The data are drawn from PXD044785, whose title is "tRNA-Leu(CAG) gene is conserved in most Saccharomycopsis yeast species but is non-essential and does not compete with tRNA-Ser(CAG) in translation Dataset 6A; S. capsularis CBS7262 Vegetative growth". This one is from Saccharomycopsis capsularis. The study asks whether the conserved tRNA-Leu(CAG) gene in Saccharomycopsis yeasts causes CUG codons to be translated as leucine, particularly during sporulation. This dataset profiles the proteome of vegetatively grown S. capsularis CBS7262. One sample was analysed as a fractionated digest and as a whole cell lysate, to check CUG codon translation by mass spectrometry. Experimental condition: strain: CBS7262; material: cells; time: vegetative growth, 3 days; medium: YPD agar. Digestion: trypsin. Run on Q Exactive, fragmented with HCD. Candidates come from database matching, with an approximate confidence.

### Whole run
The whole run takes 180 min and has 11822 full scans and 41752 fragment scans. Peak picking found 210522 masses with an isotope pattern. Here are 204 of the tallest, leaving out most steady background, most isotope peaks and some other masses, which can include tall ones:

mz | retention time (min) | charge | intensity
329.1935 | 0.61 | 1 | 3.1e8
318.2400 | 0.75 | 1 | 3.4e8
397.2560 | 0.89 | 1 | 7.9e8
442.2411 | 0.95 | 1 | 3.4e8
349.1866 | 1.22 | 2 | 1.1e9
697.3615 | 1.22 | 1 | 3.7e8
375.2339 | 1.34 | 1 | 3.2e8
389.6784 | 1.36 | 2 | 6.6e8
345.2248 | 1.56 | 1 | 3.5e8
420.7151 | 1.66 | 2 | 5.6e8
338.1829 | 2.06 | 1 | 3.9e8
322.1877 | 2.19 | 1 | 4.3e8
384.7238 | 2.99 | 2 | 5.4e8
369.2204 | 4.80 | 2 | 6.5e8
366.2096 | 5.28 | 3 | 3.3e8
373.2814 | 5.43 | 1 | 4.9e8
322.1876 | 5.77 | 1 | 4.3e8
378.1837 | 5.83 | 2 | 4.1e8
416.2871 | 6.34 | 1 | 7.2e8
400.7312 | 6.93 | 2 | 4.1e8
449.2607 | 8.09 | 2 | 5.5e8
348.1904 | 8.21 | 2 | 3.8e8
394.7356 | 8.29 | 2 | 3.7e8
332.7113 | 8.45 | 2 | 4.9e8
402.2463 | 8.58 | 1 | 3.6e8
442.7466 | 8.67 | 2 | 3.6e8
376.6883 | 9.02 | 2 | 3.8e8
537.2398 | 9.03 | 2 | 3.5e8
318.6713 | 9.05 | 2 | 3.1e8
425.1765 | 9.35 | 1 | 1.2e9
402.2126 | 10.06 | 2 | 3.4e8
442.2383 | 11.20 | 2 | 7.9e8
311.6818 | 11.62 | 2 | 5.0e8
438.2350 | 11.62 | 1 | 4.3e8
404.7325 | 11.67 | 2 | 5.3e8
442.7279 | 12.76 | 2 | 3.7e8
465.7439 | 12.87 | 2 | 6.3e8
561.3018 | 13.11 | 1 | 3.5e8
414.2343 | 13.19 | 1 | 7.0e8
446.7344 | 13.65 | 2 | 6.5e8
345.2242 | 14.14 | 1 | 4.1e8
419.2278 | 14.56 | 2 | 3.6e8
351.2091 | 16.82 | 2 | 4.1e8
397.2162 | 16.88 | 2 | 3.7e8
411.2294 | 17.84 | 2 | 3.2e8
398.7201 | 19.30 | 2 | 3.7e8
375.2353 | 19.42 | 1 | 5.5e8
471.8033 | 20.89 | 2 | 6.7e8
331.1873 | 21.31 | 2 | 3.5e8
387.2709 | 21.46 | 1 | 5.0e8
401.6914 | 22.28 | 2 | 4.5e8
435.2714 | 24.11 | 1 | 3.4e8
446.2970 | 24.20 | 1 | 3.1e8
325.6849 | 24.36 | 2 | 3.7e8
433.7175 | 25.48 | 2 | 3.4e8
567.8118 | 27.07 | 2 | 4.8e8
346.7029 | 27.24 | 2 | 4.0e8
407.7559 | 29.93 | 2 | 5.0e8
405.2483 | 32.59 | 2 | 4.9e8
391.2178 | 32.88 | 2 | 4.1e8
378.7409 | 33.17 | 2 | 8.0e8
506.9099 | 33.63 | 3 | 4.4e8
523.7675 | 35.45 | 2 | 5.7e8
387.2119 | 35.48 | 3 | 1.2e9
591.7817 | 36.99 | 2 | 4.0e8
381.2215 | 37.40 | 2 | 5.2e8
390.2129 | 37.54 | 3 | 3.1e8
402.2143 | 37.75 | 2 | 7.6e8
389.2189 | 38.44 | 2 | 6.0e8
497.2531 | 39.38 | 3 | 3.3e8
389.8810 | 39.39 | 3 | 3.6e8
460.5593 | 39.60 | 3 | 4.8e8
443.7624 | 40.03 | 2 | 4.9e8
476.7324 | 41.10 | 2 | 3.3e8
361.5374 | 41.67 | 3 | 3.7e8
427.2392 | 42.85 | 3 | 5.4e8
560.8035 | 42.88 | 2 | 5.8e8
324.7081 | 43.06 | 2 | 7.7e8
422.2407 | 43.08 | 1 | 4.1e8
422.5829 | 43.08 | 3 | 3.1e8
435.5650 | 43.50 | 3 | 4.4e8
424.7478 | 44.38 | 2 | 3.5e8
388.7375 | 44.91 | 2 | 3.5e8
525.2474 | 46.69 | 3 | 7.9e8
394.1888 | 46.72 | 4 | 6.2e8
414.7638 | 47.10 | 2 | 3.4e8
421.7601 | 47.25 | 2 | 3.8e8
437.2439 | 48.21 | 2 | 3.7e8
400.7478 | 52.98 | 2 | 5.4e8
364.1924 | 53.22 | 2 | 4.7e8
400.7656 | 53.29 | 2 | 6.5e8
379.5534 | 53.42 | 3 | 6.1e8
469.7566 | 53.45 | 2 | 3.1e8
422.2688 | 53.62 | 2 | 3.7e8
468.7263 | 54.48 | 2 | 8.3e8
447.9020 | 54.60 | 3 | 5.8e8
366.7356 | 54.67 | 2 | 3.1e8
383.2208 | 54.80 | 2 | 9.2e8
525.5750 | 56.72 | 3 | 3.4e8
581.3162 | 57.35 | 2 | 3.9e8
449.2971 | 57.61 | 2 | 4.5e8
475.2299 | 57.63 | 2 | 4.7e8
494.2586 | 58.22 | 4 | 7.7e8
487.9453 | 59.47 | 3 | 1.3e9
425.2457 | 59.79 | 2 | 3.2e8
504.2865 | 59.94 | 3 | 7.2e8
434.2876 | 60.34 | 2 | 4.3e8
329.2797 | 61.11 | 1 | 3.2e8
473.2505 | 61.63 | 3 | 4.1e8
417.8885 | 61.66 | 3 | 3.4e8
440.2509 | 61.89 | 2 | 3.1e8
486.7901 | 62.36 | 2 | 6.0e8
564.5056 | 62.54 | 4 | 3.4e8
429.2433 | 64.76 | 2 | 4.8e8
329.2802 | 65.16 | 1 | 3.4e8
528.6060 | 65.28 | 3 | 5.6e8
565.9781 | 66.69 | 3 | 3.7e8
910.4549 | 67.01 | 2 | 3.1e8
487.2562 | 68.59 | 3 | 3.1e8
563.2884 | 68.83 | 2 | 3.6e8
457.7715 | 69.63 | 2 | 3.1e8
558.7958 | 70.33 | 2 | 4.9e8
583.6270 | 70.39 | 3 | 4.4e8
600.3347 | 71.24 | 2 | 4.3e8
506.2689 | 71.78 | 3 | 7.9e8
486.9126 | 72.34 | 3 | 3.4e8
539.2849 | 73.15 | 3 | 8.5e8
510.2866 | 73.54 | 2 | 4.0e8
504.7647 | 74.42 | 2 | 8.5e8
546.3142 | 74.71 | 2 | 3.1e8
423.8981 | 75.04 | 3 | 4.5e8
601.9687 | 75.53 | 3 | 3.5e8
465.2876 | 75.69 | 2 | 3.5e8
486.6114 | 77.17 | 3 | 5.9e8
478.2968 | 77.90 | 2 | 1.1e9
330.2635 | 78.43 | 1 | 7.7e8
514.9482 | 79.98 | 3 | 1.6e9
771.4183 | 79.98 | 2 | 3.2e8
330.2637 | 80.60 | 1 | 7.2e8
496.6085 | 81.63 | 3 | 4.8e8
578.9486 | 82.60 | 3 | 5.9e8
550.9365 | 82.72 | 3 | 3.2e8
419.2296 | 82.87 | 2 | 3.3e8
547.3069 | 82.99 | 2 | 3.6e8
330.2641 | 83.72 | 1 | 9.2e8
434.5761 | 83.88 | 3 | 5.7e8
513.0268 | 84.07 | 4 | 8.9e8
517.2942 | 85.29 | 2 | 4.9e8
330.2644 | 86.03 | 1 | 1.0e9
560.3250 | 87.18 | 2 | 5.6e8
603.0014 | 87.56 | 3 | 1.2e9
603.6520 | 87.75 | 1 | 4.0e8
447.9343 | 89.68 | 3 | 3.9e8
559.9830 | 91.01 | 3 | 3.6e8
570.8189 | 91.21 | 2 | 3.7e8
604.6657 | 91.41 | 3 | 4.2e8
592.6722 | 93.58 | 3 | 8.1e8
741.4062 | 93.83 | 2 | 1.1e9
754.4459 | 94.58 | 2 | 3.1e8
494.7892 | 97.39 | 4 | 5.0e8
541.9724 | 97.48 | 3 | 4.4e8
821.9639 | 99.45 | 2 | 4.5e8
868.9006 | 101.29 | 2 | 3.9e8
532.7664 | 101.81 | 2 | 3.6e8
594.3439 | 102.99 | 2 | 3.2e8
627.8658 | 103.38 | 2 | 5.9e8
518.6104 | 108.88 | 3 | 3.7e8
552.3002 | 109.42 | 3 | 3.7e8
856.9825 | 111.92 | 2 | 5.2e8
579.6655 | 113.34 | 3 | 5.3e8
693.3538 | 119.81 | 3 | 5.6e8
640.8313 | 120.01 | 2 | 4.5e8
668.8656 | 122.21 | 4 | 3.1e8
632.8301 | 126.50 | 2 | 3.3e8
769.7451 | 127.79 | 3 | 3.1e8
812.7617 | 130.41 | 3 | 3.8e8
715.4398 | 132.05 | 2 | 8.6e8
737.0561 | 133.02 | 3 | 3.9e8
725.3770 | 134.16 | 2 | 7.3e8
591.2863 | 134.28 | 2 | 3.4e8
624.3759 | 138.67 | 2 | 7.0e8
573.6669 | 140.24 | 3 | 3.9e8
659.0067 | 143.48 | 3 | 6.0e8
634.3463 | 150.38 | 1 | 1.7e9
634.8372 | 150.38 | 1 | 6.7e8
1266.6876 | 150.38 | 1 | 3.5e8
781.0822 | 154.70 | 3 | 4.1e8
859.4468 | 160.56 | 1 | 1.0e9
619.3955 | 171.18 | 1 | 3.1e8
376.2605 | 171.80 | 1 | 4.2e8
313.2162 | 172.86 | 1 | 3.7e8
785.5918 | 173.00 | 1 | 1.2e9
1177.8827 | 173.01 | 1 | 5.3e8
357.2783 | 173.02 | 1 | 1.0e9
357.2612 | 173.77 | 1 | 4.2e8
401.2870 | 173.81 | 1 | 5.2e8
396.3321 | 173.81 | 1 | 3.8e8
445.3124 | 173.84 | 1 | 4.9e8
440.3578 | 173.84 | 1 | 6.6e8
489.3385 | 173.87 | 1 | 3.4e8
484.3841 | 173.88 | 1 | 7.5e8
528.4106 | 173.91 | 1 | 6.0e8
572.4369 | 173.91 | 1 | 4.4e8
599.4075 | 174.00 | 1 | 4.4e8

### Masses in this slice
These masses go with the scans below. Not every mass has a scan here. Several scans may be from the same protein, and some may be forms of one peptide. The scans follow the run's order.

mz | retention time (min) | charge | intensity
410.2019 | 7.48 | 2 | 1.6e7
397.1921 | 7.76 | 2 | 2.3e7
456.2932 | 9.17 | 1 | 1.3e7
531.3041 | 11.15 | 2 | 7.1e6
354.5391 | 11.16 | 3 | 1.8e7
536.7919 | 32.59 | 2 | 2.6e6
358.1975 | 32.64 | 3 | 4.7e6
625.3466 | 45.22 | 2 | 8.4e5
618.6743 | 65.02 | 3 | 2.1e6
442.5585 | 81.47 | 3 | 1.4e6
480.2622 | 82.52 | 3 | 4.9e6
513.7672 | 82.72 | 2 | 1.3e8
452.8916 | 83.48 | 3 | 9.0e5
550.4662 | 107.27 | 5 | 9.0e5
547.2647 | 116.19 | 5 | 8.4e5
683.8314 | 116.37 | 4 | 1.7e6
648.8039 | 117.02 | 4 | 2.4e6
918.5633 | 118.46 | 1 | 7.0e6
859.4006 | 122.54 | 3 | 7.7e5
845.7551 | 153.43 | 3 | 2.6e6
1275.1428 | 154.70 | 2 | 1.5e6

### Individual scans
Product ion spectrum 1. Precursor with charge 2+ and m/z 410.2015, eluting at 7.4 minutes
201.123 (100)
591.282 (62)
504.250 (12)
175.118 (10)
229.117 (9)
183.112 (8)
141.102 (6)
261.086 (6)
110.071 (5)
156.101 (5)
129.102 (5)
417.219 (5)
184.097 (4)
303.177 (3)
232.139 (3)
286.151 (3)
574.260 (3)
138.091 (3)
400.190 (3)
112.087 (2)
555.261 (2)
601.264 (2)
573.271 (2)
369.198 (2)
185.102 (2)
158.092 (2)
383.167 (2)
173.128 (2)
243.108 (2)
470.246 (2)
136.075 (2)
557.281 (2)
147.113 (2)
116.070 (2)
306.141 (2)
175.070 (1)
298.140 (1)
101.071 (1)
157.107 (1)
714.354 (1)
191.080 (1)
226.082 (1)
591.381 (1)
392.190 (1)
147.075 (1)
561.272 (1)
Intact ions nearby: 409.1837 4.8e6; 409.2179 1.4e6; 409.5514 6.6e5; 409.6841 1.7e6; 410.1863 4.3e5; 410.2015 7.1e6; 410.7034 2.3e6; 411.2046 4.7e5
Ranking:
1. DLSSNQR - 85%
What each peak is:
ion	m/z
a2	201.123
y5	591.282
y4	504.250
y1	175.118
b2	229.117
y3	417.219
y2	303.177
y2-NH3	286.151
y5-NH3	574.260
y3-NH3	400.190
imm R-NH3	112.087
y5-H2O	573.271
y1-NH3	158.092
int. NQ	243.108
int. SS	175.070
b3-H2O	298.140
imm Q	101.071
y1-H2O	157.107
int. SS-CO	147.075

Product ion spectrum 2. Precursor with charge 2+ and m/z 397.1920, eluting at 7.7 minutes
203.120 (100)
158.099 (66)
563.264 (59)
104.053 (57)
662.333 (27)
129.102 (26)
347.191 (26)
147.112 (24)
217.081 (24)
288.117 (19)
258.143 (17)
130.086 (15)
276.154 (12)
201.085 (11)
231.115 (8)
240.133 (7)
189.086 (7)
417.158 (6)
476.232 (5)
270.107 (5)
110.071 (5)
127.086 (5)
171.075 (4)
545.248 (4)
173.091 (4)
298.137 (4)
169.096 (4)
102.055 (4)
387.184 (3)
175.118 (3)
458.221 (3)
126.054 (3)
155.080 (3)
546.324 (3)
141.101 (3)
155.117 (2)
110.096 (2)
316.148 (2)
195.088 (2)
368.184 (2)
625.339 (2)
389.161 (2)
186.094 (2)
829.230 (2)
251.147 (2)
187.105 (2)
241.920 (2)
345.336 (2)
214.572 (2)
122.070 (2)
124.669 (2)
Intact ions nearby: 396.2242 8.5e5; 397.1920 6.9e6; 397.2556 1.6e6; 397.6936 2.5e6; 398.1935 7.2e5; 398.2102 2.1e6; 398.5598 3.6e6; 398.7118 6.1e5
Ranking:
1. MVSEAEK - 99%
What each peak is:
ion	m/z
a2	203.120
y5	563.264
imm M	104.053
y6	662.333
y1-H2O	129.102
y3	347.191
y1	147.112
int. SE	217.081
int. SEA	288.117
y2-H2O	258.143
y1-NH3	130.086
y2	276.154
int. EA	201.085
b2	231.115
int. SE-CO	189.086
int. SEAE	417.158
y4	476.232
int. SEA-H2O	270.107
y5-H2O	545.248
int. EA-CO	173.091
int. VSE-H2O	298.137
int. VS-H2O	169.096
imm E	102.055
int. VSEA	387.184
y4-H2O	458.221
int. VSE	316.148
int. VS	187.105

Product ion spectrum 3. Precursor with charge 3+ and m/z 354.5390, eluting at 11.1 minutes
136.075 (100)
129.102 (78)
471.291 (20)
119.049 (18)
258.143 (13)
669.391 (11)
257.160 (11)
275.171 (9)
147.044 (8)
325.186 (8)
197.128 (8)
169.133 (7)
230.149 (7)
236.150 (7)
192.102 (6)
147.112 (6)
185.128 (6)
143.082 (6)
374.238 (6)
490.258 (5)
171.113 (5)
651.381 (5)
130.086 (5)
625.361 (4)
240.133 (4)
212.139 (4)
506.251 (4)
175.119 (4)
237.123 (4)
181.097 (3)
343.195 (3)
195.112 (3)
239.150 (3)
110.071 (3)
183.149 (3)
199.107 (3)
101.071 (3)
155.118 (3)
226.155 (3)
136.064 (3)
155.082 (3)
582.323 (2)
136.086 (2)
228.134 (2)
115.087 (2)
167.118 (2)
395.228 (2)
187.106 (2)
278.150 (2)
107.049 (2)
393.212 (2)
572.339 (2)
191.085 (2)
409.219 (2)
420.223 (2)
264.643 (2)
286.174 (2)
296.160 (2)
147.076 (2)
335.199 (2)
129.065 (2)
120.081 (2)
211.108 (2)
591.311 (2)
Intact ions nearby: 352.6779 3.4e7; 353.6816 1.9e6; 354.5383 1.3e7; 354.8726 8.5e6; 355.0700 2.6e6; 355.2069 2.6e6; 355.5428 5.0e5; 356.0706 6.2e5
Ranking:
1. YTKPTPVQK - 99%
What each peak is:
ion	m/z
imm Y	136.075
y1-H2O	129.102
y4	471.291
y2-NH3	258.143
y6	669.391
y2-H2O	257.160
y2	275.171
int. PVQ	325.186
int. PV	197.128
int. PV-CO	169.133
int. TK	230.149
y4²⁺	236.150
y1	147.112
y3	374.238
int. PT-CO	171.113
y6-H2O	651.381
y1-NH3	130.086
int. TK-H2O	212.139
a2	237.123
int. PT-H2O	181.097
int. PT	199.107
imm Q	101.071
int. KP	226.155
int. VQ	228.134
int. PTPV	395.228
b3	393.212
y5	572.339
b5²⁺	296.160
y6²⁺	335.199
b5	591.311

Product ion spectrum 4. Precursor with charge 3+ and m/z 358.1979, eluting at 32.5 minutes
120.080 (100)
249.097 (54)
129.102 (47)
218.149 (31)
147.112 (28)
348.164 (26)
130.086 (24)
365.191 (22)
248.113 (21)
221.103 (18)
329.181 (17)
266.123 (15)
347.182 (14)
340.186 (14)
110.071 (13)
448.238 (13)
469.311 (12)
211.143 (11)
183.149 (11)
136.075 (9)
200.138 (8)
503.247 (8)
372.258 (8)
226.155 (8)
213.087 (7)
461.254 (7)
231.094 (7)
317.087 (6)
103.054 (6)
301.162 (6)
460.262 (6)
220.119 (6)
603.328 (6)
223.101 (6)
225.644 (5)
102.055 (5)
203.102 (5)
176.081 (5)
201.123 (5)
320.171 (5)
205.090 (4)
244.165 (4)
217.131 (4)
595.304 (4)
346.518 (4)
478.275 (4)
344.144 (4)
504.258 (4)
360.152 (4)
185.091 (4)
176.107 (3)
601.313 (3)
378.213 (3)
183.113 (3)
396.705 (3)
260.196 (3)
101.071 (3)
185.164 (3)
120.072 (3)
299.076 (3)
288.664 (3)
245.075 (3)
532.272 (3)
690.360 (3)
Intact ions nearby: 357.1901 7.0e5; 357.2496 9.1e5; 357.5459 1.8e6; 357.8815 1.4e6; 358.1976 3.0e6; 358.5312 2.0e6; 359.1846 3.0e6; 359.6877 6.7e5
Ranking:
1. QHVLFTEAK - 99%
What each peak is:
ion	m/z
imm F	120.080
b2-NH3	249.097
y1-H2O	129.102
y2	218.149
y1	147.112
b3-NH3	348.164
y1-NH3	130.086
b3	365.191
b2-H2O	248.113
y3-H2O	329.181
b2	266.123
b3-H2O	347.182
imm H	110.071
y4	448.238
y2-H2O	200.138
int. TE-H2O	213.087
int. TE	231.094
b4-H2O	460.262
imm E	102.055
int. TE-CO	203.102
y2-NH3	201.123
y5	595.304
b4	478.275
a1	101.071

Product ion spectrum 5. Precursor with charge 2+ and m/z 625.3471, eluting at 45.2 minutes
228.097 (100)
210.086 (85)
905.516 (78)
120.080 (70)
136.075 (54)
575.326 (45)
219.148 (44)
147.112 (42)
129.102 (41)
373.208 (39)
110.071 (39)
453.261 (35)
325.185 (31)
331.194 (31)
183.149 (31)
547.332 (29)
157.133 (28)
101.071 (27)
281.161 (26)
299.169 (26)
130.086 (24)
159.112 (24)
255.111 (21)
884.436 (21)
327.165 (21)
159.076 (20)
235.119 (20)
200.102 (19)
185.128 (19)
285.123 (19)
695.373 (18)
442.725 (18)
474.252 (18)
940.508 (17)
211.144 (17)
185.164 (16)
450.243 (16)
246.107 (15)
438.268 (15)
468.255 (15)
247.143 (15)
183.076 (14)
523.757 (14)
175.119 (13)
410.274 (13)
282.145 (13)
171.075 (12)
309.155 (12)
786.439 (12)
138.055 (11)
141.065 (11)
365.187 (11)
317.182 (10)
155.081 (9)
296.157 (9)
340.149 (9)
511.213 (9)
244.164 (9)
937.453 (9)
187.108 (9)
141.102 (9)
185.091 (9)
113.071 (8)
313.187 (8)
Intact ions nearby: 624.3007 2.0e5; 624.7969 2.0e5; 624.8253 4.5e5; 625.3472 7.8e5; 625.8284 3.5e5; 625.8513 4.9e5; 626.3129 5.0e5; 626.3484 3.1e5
Ranking:
1. GTSVPINIHPSK - 99%
What each peak is:
ion	m/z
b3-H2O	228.097
y8	905.516
int. PINIH	575.326
y1	147.112
y1-H2O	129.102
imm H	110.071
y8²⁺	453.261
int. PIN	325.185
y3	331.194
y1-NH3	130.086
b4-H2O	327.165
b2	159.076
y6	695.373
y4-H2O	450.243
b3	246.107
int. PINI	438.268
y4	468.255
b2-H2O	141.065
y3-H2O	313.187

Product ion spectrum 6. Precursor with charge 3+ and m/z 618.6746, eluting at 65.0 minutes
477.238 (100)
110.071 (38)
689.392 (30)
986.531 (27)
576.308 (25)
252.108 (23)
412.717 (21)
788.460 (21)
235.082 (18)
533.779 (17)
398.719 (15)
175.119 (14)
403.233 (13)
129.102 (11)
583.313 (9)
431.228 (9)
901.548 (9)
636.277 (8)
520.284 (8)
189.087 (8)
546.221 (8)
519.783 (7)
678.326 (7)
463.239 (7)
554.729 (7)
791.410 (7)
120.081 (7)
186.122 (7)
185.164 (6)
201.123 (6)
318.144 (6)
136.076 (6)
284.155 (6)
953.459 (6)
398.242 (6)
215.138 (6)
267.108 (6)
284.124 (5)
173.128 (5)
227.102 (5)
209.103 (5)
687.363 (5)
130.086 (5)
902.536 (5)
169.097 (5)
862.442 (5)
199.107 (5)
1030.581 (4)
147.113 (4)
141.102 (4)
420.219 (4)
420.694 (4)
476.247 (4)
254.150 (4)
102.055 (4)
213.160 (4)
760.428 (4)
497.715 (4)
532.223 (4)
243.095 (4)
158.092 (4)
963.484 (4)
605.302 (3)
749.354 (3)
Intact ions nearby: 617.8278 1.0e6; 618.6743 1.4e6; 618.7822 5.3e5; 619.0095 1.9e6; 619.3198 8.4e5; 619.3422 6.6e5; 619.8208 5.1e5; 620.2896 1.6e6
Ranking:
1. IDKSQVH(ox)EIVLVGGSTR - 25%
What each peak is:
ion	m/z
y5	477.238
imm H	110.071
y7	689.392
y6	576.308
b7²⁺	412.717
y8	788.460
b9²⁺	533.779
y1	175.119
b10²⁺	583.313
y9	901.548
int. ST	189.087
int. IV-CO	185.164
a2	201.123
b8	953.459
y16-NH3²⁺	862.442
y10	1030.581
y4	420.219
imm E	102.055
int. IV	213.160
y1-NH3	158.092

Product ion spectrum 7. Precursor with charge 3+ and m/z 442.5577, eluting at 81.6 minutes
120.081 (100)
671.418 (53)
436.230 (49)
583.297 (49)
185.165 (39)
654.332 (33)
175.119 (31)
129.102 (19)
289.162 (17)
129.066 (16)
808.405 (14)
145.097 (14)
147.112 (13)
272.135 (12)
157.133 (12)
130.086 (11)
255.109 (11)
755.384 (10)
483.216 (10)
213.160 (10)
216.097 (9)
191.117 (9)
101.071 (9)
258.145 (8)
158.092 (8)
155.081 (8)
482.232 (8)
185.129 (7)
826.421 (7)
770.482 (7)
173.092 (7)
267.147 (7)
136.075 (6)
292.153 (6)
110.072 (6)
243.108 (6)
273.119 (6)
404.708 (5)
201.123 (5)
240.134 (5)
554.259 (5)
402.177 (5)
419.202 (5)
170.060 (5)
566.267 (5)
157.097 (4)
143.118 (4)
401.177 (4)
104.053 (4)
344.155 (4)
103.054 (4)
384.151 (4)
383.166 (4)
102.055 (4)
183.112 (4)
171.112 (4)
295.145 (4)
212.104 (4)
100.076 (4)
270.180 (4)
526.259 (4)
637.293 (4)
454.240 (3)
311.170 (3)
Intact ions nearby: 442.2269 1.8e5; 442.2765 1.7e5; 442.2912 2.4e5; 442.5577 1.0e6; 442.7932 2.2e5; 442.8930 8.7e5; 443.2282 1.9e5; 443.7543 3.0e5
Ranking:
1. AGNTGVATAFFNR - 99%
What each peak is:
ion	m/z
imm F	120.081
y3	436.230
y4	583.297
y5	654.332
y1	175.119
int. GV-CO	129.102
y2	289.162
b2	129.066
y7-H2O	808.405
int. AT-CO	145.097
y2-NH3	272.135
int. GNT-H2O	255.109
y6	755.384
b6-NH3	483.216
int. NT	216.097
a2	101.071
int. TGV	258.145
y1-NH3	158.092
int. AT-H2O	155.081
b6-H2O	482.232
y7	826.421
int. AT	173.092
int. FF-CO	267.147
y4²⁺	292.153
b3	243.108
int. GNT	273.119
y7-H2O²⁺	404.708
int. TGV-H2O	240.134
b7-NH3	554.259
y3-NH3	419.202
y4-NH3	566.267
int. GV	157.097
int. VA-CO	143.118
b5	401.177
b4	344.155
b5-NH3	384.151
b5-H2O	383.166
int. VA	171.112
int. FF	295.145
y8-H2O²⁺	454.240

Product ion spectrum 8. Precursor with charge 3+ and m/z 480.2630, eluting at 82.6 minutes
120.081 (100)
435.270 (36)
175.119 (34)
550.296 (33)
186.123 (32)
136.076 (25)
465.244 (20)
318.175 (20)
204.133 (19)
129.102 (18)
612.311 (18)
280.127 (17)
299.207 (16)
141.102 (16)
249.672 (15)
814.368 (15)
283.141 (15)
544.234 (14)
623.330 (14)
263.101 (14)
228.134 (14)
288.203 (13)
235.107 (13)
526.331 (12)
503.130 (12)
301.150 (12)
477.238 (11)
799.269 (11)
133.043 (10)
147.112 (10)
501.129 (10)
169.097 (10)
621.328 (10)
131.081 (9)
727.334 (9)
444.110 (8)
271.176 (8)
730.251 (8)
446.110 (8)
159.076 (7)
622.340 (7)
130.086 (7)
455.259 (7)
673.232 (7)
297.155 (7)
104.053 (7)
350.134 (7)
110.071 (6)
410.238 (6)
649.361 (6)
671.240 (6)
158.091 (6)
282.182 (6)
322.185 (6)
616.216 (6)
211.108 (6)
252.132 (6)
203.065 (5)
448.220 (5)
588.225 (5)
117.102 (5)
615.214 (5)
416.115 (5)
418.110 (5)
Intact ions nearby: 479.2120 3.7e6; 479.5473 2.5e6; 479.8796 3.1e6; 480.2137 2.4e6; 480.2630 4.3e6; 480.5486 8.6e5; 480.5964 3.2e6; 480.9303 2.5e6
Ranking:
1. VQK(cam)LVSDFFNGK - 75%
What each peak is:
ion	m/z
imm F	120.081
y2-H2O	186.123
y4	465.244
y3	318.175
y2	204.133
y1-H2O	129.102
y5	612.311
y7	814.368
b2	228.134
b4	526.331
y3-NH3	301.150
y1	147.112
y6	727.334
y1-NH3	130.086
int. SDF	350.134
b2-NH3	211.108
y4-NH3	448.220

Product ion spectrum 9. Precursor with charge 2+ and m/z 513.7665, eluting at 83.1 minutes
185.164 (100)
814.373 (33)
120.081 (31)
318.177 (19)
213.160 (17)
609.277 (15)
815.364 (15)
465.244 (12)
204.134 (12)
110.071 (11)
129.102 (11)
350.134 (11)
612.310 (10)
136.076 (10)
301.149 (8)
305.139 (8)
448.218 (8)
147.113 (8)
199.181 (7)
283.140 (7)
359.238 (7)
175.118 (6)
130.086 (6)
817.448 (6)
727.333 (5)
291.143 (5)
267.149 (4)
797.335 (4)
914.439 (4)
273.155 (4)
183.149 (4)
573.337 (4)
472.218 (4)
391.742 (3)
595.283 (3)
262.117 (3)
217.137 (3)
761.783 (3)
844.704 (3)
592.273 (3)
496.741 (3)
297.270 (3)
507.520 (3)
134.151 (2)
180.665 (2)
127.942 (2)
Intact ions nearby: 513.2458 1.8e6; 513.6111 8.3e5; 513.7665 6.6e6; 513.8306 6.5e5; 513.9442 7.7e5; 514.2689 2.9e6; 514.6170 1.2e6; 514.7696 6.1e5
Ranking:
1. LVSDFFNGK - 99%
What each peak is:
ion	m/z
a2	185.164
y7	814.373
imm F	120.081
y3	318.177
b2	213.160
y4	465.244
y2	204.134
y1-H2O	129.102
int. SDF	350.134
y5	612.310
y3-NH3	301.149
y4-NH3	448.218
y1	147.113
y1-NH3	130.086
y6	727.333
y5-NH3	595.283
int. FN	262.117

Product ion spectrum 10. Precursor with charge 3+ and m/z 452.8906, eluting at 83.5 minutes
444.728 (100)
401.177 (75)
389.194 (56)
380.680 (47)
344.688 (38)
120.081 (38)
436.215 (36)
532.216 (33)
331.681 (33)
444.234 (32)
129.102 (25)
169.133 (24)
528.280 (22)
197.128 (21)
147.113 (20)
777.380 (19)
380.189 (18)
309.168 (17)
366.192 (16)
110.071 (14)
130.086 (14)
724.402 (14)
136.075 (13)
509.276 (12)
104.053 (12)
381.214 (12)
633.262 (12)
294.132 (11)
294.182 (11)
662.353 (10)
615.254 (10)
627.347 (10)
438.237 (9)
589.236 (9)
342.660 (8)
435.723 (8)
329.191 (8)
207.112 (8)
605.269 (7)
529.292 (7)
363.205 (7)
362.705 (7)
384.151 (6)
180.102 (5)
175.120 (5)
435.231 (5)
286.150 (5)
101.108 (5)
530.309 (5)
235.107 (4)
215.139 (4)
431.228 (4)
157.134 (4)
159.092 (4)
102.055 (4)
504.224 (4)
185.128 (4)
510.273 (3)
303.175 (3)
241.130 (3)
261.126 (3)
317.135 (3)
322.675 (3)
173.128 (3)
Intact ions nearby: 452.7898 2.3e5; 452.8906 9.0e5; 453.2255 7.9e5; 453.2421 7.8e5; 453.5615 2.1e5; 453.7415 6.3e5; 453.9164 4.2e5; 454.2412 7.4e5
Ranking:
1. REDMTPVFSFK - 99%
What each peak is:
ion	m/z
b3	401.177
imm F	120.081
b4	532.216
y1-H2O	129.102
y4	528.280
y1	147.113
y1-NH3	130.086
y6	724.402
imm M	104.053
y3	381.214
b5	633.262
y2	294.182
b5-H2O	615.254
y5	627.347
a5	605.269
y3-H2O	363.205
y6²⁺	362.705
b3-NH3	384.151
b2	286.150
imm K	101.108
int. PVFS	431.228
imm E	102.055
a4	504.224
y4-H2O	510.273
b5²⁺	317.135

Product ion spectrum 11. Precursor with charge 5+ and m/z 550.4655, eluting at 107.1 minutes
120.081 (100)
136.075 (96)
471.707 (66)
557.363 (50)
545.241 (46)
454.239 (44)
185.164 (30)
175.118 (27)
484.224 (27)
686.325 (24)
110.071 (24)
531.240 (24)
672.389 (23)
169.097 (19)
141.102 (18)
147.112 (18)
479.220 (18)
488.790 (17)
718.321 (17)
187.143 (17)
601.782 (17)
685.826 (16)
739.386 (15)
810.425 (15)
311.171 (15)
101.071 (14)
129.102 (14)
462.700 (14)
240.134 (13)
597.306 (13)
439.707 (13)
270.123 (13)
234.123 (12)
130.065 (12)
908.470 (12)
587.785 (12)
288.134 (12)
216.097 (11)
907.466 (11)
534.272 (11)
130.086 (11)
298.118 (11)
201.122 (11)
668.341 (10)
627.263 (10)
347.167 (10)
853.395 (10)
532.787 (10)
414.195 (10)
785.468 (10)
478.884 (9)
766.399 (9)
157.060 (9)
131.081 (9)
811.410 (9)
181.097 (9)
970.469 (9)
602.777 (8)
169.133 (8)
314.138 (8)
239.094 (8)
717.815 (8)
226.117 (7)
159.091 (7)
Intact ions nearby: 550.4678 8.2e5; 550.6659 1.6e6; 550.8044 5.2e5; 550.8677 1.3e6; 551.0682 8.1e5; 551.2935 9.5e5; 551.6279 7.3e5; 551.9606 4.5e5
Ranking:
1. RM(ox)ADHLSDFLYSQNFPAAAIHGDR - 98%
What each peak is:
ion	m/z
imm F	120.081
imm Y	136.075
b8²⁺	471.707
b9²⁺	545.241
y9²⁺	454.239
y1	175.118
y4	484.224
imm H	110.071
int. PA	169.097
int. PA-CO	141.102
b12-NH3²⁺	718.321
b10²⁺	601.782
y7	739.386
y8	810.425
int. PAAA	311.171
imm Q	101.071
b8-H2O²⁺	462.700
int. PAA	240.134
y5	597.306
y9 M+1	908.470
int. SQ	216.097
y9	907.466
int. LS	201.122
y6	668.341
b5	627.263
y3	347.167
b7²⁺	414.195
b5²⁺	314.138
b12-H2O²⁺	717.815

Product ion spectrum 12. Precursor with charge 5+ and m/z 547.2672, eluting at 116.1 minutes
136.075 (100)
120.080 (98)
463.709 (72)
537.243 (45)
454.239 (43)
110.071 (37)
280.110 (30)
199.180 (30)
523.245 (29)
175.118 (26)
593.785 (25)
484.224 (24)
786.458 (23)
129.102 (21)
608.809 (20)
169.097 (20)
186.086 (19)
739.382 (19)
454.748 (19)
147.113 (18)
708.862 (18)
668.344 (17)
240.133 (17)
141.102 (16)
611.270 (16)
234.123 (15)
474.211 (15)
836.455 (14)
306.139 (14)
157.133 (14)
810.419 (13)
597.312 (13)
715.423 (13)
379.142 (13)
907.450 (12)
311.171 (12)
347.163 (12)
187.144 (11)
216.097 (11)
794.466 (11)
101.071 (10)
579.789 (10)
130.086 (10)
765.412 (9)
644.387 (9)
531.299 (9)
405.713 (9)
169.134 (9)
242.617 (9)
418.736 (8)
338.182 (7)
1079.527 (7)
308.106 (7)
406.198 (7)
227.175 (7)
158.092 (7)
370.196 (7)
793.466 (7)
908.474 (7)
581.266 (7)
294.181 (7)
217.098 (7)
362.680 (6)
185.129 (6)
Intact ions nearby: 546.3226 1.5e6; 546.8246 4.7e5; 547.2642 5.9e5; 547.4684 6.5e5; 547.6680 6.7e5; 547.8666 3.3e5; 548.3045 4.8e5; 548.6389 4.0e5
Compared with scan 11, this peptide measures about 15.99 Da lighter. Shared peaks include scan 11's y1, y3, y4, y5, y6, y7, y8 and y9²⁺. Moved by the same mass, divided by the ion's charge: scan 11's b5 to 611.270, b5²⁺ to 306.139, b7²⁺ to 406.198, b8²⁺ to 463.709, b9²⁺ to 537.243.
Ranking:
1. RMADHLSDFLYSQNFPAAAIHGDR - 99%
What each peak is:
ion	m/z
imm Y	136.075
imm F	120.080
b8²⁺	463.709
b9²⁺	537.243
y9²⁺	454.239
imm H	110.071
y1	175.118
b10²⁺	593.785
y4	484.224
int. PA	169.097
y7	739.382
y6	668.344
int. PAA	240.133
int. PA-CO	141.102
b5	611.270
b4	474.211
b5²⁺	306.139
int. AI-CO	157.133
y8	810.419
y5	597.312
int. PAAA	311.171
y3	347.163
int. SQ	216.097
imm Q	101.071
y8²⁺	405.713
y4²⁺	242.617
int. HLS	338.182
b7²⁺	406.198
y1-NH3	158.092
y7²⁺	370.196
b6²⁺	362.680
int. AI	185.129

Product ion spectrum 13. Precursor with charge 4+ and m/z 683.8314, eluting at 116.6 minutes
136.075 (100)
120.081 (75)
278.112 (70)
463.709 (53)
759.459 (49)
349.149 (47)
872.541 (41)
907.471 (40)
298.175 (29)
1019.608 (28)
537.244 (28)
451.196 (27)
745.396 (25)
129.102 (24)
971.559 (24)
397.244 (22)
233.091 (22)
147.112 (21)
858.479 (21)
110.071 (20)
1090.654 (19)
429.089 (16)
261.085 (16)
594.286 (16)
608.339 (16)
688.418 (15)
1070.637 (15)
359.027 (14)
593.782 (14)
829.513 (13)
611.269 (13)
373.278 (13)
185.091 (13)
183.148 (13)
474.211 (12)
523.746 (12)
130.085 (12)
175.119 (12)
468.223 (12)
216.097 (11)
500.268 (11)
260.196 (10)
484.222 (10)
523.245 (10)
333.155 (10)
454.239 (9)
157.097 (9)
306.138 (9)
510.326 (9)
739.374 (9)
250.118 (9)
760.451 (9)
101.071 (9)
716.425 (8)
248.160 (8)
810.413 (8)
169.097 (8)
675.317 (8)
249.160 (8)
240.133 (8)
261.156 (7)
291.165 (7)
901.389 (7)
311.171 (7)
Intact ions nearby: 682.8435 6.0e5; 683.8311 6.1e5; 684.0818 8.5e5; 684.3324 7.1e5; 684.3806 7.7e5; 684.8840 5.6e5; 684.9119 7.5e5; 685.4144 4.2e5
Same neutral mass as scan 12, at another charge and at about the same time. Recurring here: that scan's b8²⁺, b9²⁺, b10²⁺, y1, y4, y7, y8 and y9²⁺.
Ranking:
1. RMADHLSDFLYSQNFPAAAIHGDR - 90%
What each peak is:
ion	m/z
imm Y	136.075
imm F	120.081
b8²⁺	463.709
y9	907.471
b9²⁺	537.244
imm H	110.071
y21⁴⁺	594.286
b10²⁺	593.782
b5	611.269
b4	474.211
y1	175.119
y4	484.222
y9²⁺	454.239
b5²⁺	306.138
y7	739.374
imm Q	101.071
y8	810.413
b11²⁺	675.317
int. PAA	240.133
int. PAAA	311.171

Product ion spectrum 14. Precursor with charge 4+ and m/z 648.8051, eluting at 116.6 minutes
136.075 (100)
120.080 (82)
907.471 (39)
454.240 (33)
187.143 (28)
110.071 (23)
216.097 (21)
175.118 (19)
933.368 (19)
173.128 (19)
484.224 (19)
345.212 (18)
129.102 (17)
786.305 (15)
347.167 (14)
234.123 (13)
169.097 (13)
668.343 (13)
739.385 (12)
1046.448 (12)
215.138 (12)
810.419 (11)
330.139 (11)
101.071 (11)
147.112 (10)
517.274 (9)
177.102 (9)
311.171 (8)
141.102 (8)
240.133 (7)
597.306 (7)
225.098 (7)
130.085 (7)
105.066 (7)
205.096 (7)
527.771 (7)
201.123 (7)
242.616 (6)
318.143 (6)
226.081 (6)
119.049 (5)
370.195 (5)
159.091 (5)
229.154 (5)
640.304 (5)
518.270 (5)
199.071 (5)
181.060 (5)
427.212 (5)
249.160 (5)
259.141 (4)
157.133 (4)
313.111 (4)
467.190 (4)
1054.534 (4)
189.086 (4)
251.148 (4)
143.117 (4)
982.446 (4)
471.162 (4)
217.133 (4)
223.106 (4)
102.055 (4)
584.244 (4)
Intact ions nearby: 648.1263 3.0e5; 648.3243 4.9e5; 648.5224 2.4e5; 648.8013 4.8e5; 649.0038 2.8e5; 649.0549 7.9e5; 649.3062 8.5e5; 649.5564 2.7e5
Against scan 11, the neutral mass is about 156.10 Da lighter. Recurring here: scan 11's y3, y4, y5, y6, y7, y8, y9 and y9²⁺. Moved by the same mass, divided by the ion's charge: scan 11's b5 to 471.162 (b4 here), b9²⁺ to 467.190 (b8²⁺ here).
Ranking:
1. M(ox)ADHLSDFLYSQNFPAAAIHGDR - 98%
What each peak is:
ion	m/z
imm Y	136.075
imm F	120.080
y9	907.471
y9²⁺	454.240
imm H	110.071
int. SQ	216.097
y1	175.118
b8	933.368
int. LS-CO	173.128
y4	484.224
b7	786.305
y3	347.167
int. PA	169.097
y6	668.343
y7	739.385
b9	1046.448
y8	810.419
y3-NH3	330.139
imm Q	101.071
int. PAAA	311.171
int. PA-CO	141.102
int. PAA	240.133
y5	597.306
y10²⁺	527.771
int. LS	201.123
y4²⁺	242.616
y7²⁺	370.195
y12-NH3²⁺	640.304
b8²⁺	467.190
y10	1054.534
int. HL	251.148
b4	471.162
b5	584.244

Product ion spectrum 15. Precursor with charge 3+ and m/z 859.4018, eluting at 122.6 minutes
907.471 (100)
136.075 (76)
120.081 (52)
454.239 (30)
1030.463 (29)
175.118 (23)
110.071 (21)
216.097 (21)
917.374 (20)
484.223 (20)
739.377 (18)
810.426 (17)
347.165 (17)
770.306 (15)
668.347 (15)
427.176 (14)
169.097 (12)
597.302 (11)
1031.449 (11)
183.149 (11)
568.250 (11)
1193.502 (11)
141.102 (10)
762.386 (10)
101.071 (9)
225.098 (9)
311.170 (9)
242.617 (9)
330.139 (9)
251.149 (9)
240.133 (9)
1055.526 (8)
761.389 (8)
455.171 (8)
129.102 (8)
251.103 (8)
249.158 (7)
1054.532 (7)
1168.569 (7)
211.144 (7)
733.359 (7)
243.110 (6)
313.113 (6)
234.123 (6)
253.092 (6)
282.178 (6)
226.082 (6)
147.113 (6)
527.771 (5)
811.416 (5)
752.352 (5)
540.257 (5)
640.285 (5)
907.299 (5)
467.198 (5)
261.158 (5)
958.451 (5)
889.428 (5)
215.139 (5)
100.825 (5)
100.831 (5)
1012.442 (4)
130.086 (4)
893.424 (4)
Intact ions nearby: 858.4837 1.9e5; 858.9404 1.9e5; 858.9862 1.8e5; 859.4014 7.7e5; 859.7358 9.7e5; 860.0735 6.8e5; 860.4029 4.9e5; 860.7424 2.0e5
Compared with scan 14, the neutral mass is about 16.01 Da lighter. The peaks in common include that scan's y5, y6, y7, y8, y9, y9²⁺, y10 and y10²⁺. Shifted by that mass: that scan's b5 to 568.250, b7 to 770.306, b8 to 917.374, b9 to 1030.463.
Ranking:
1. MADHLSDFLYSQNFPAAAIHGDR - 99%
What each peak is:
ion	m/z
y9	907.471
imm Y	136.075
imm F	120.081
y9²⁺	454.239
b9	1030.463
y1	175.118
imm H	110.071
int. SQ	216.097
b8	917.374
y4	484.223
y7	739.377
y8	810.426
y3	347.165
b7	770.306
y6	668.347
a4	427.176
int. PA	169.097
y5	597.302
b5	568.250
b10	1193.502
int. PA-CO	141.102
imm Q	101.071
int. DH-CO	225.098
int. PAAA	311.170
y4²⁺	242.617
y3-NH3	330.139
int. HL	251.149
int. PAA	240.133
b4	455.171
int. YS	251.103
y10	1054.532
y11	1168.569
int. DH	253.092
y10²⁺	527.771
a5	540.257
y4-NH3	467.198
int. FL	261.158
b9-H2O	1012.442

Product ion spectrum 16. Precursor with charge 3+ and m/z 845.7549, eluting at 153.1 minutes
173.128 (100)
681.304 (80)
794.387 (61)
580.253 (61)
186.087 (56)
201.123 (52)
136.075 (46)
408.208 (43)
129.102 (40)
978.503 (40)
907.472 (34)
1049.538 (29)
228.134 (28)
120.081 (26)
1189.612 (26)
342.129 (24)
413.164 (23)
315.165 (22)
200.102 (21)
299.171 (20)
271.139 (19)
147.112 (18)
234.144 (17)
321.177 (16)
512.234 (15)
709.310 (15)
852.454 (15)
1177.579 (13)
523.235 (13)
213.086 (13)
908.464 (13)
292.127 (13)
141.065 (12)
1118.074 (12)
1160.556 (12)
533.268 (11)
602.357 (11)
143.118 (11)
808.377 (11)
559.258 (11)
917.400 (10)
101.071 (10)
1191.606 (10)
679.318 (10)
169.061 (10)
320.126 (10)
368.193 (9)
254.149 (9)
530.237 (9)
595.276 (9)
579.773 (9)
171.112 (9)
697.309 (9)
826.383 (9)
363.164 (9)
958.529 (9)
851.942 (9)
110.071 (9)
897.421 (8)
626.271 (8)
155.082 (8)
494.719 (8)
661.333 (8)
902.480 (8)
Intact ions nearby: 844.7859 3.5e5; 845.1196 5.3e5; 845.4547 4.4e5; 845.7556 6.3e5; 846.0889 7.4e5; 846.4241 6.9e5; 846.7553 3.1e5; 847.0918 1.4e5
Ranking:
1. SINPDEAVAYGAAVQAAILTGDSSSK - 99%
What each peak is:
ion	m/z
a2	173.128
y7	681.304
y8	794.387
y6	580.253
b2	201.123
imm Y	136.075
y4	408.208
y1-H2O	129.102
y10	978.503
y9	907.472
y11	1049.538
int. IN	228.134
int. PDE	342.129
int. PDEA	413.164
b3	315.165
int. QA	200.102
int. AVQ	299.171
int. QAA	271.139
y1	147.112
y2	234.144
y3	321.177
int. PDEAV	512.234
b7-H2O	709.310
y5	523.235
int. PD	213.086
int. AYG	292.127
int. AV-CO	143.118
b8-H2O	808.377
imm Q	101.071
int. AV	171.112
b8	826.383
int. AYGA	363.164
b9	897.421

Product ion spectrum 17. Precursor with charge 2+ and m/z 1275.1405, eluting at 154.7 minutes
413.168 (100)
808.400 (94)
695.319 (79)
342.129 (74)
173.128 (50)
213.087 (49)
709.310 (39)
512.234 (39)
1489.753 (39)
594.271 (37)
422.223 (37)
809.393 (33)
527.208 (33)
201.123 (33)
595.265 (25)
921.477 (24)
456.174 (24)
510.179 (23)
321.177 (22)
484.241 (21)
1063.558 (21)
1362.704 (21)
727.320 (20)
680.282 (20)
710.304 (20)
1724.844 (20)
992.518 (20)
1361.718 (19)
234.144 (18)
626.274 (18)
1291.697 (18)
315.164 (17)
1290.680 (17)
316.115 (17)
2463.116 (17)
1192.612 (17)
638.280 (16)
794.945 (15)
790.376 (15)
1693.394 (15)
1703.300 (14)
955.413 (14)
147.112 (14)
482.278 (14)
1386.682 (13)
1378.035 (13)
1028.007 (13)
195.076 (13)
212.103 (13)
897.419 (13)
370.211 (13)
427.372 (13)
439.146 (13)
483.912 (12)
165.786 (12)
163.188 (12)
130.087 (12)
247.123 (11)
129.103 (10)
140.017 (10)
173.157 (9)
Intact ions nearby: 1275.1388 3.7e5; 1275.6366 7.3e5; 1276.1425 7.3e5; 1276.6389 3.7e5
Ranking:
1. SINPDEAVAYGAAVQAAILTGDTSSK - 99%
What each peak is:
ion	m/z
int. PDEA	413.168
y8	808.400
y7	695.319
int. PDE	342.129
a2	173.128
int. PD	213.087
b7-H2O	709.310
int. PDEAV	512.234
y6	594.271
y4	422.223
b2	201.123
y9	921.477
int. NPDE	456.174
y3	321.177
y11	1063.558
b7	727.320
b7-NH3	710.304
b18-NH3	1724.844
y10	992.518
y14	1361.718
y2	234.144
b3	315.164
y13	1290.680
int. DEA	316.115
b6-H2O	638.280
y1	147.112
int. NP	212.103
b9	897.419
y1-NH3	130.087
y1-H2O	129.103

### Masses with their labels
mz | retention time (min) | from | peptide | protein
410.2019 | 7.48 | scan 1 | DLSSNQR | Hsp70 family chaperone (A0AAV5QHI8)
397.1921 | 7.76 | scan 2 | MVSEAEK | Hsp70 family chaperone (A0AAV5QHI8)
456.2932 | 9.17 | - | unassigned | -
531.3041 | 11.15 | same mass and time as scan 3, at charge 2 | YTKPTPVQK | RNA helicase (A0AAV5QD93)
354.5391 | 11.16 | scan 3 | YTKPTPVQK | RNA helicase (A0AAV5QD93)
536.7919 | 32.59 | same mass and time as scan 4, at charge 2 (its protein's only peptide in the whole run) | QHVLFTEAK | Large ribosomal subunit protein bL33m (A0AAV5QR20) (rests on one peptide)
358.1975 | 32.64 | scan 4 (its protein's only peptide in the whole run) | QHVLFTEAK | Large ribosomal subunit protein bL33m (A0AAV5QR20) (rests on one peptide)
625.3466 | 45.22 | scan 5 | GTSVPINIHPSK | L33 (A0AAV5QT57)
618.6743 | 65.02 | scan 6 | IDKSQVH(ox)EIVLVGGSTR (only a guess) | Hsp70 family chaperone (A0AAV5QHI8), if the peptide is right
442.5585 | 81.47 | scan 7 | AGNTGVATAFFNR | RNA helicase (A0AAV5QD93)
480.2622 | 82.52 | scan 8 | VQK(cam)LVSDFFNGK (uncertain) | a variant or close relative of Hsp70 family chaperone (A0AAV5QHI8), if the peptide is right
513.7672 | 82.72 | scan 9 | LVSDFFNGK | a variant or close relative of Hsp70 family chaperone (A0AAV5QHI8)
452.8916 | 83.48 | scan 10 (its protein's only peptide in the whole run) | REDMTPVFSFK | Threonine dehydratase (A0AAV5QR43) (rests on one peptide)
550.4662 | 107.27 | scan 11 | RM(ox)ADHLSDFLYSQNFPAAAIHGDR | RNA helicase (A0AAV5QD93)
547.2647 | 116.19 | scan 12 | RMADHLSDFLYSQNFPAAAIHGDR | RNA helicase (A0AAV5QD93)
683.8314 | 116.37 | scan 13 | RMADHLSDFLYSQNFPAAAIHGDR | RNA helicase (A0AAV5QD93)
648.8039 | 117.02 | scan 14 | M(ox)ADHLSDFLYSQNFPAAAIHGDR | RNA helicase (A0AAV5QD93)
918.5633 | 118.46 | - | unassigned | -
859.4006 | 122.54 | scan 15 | MADHLSDFLYSQNFPAAAIHGDR | RNA helicase (A0AAV5QD93)
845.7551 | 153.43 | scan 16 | SINPDEAVAYGAAVQAAILTGDSSSK | Hsp70 family chaperone (A0AAV5QHI8)
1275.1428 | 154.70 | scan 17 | SINPDEAVAYGAAVQAAILTGDTSSK | a variant or close relative of Hsp70 family chaperone (A0AAV5QHI8)

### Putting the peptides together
- Scans 1, 2, 9, 16 and 17: 5 peptides of Hsp70 family chaperone (DASC09_012550, A0AAV5QHI8, Saccharomycopsis crataegensis) or of its close relatives. Scans 6 and 8 may belong here too.
- Scans 3, 7, 11, 12, 13, 14 and 15: 4 peptides of RNA helicase (DASC09_000610, A0AAV5QD93, Saccharomycopsis crataegensis). These scans cover residues 178-186, 428-451 and 511-523 of its 652 residues.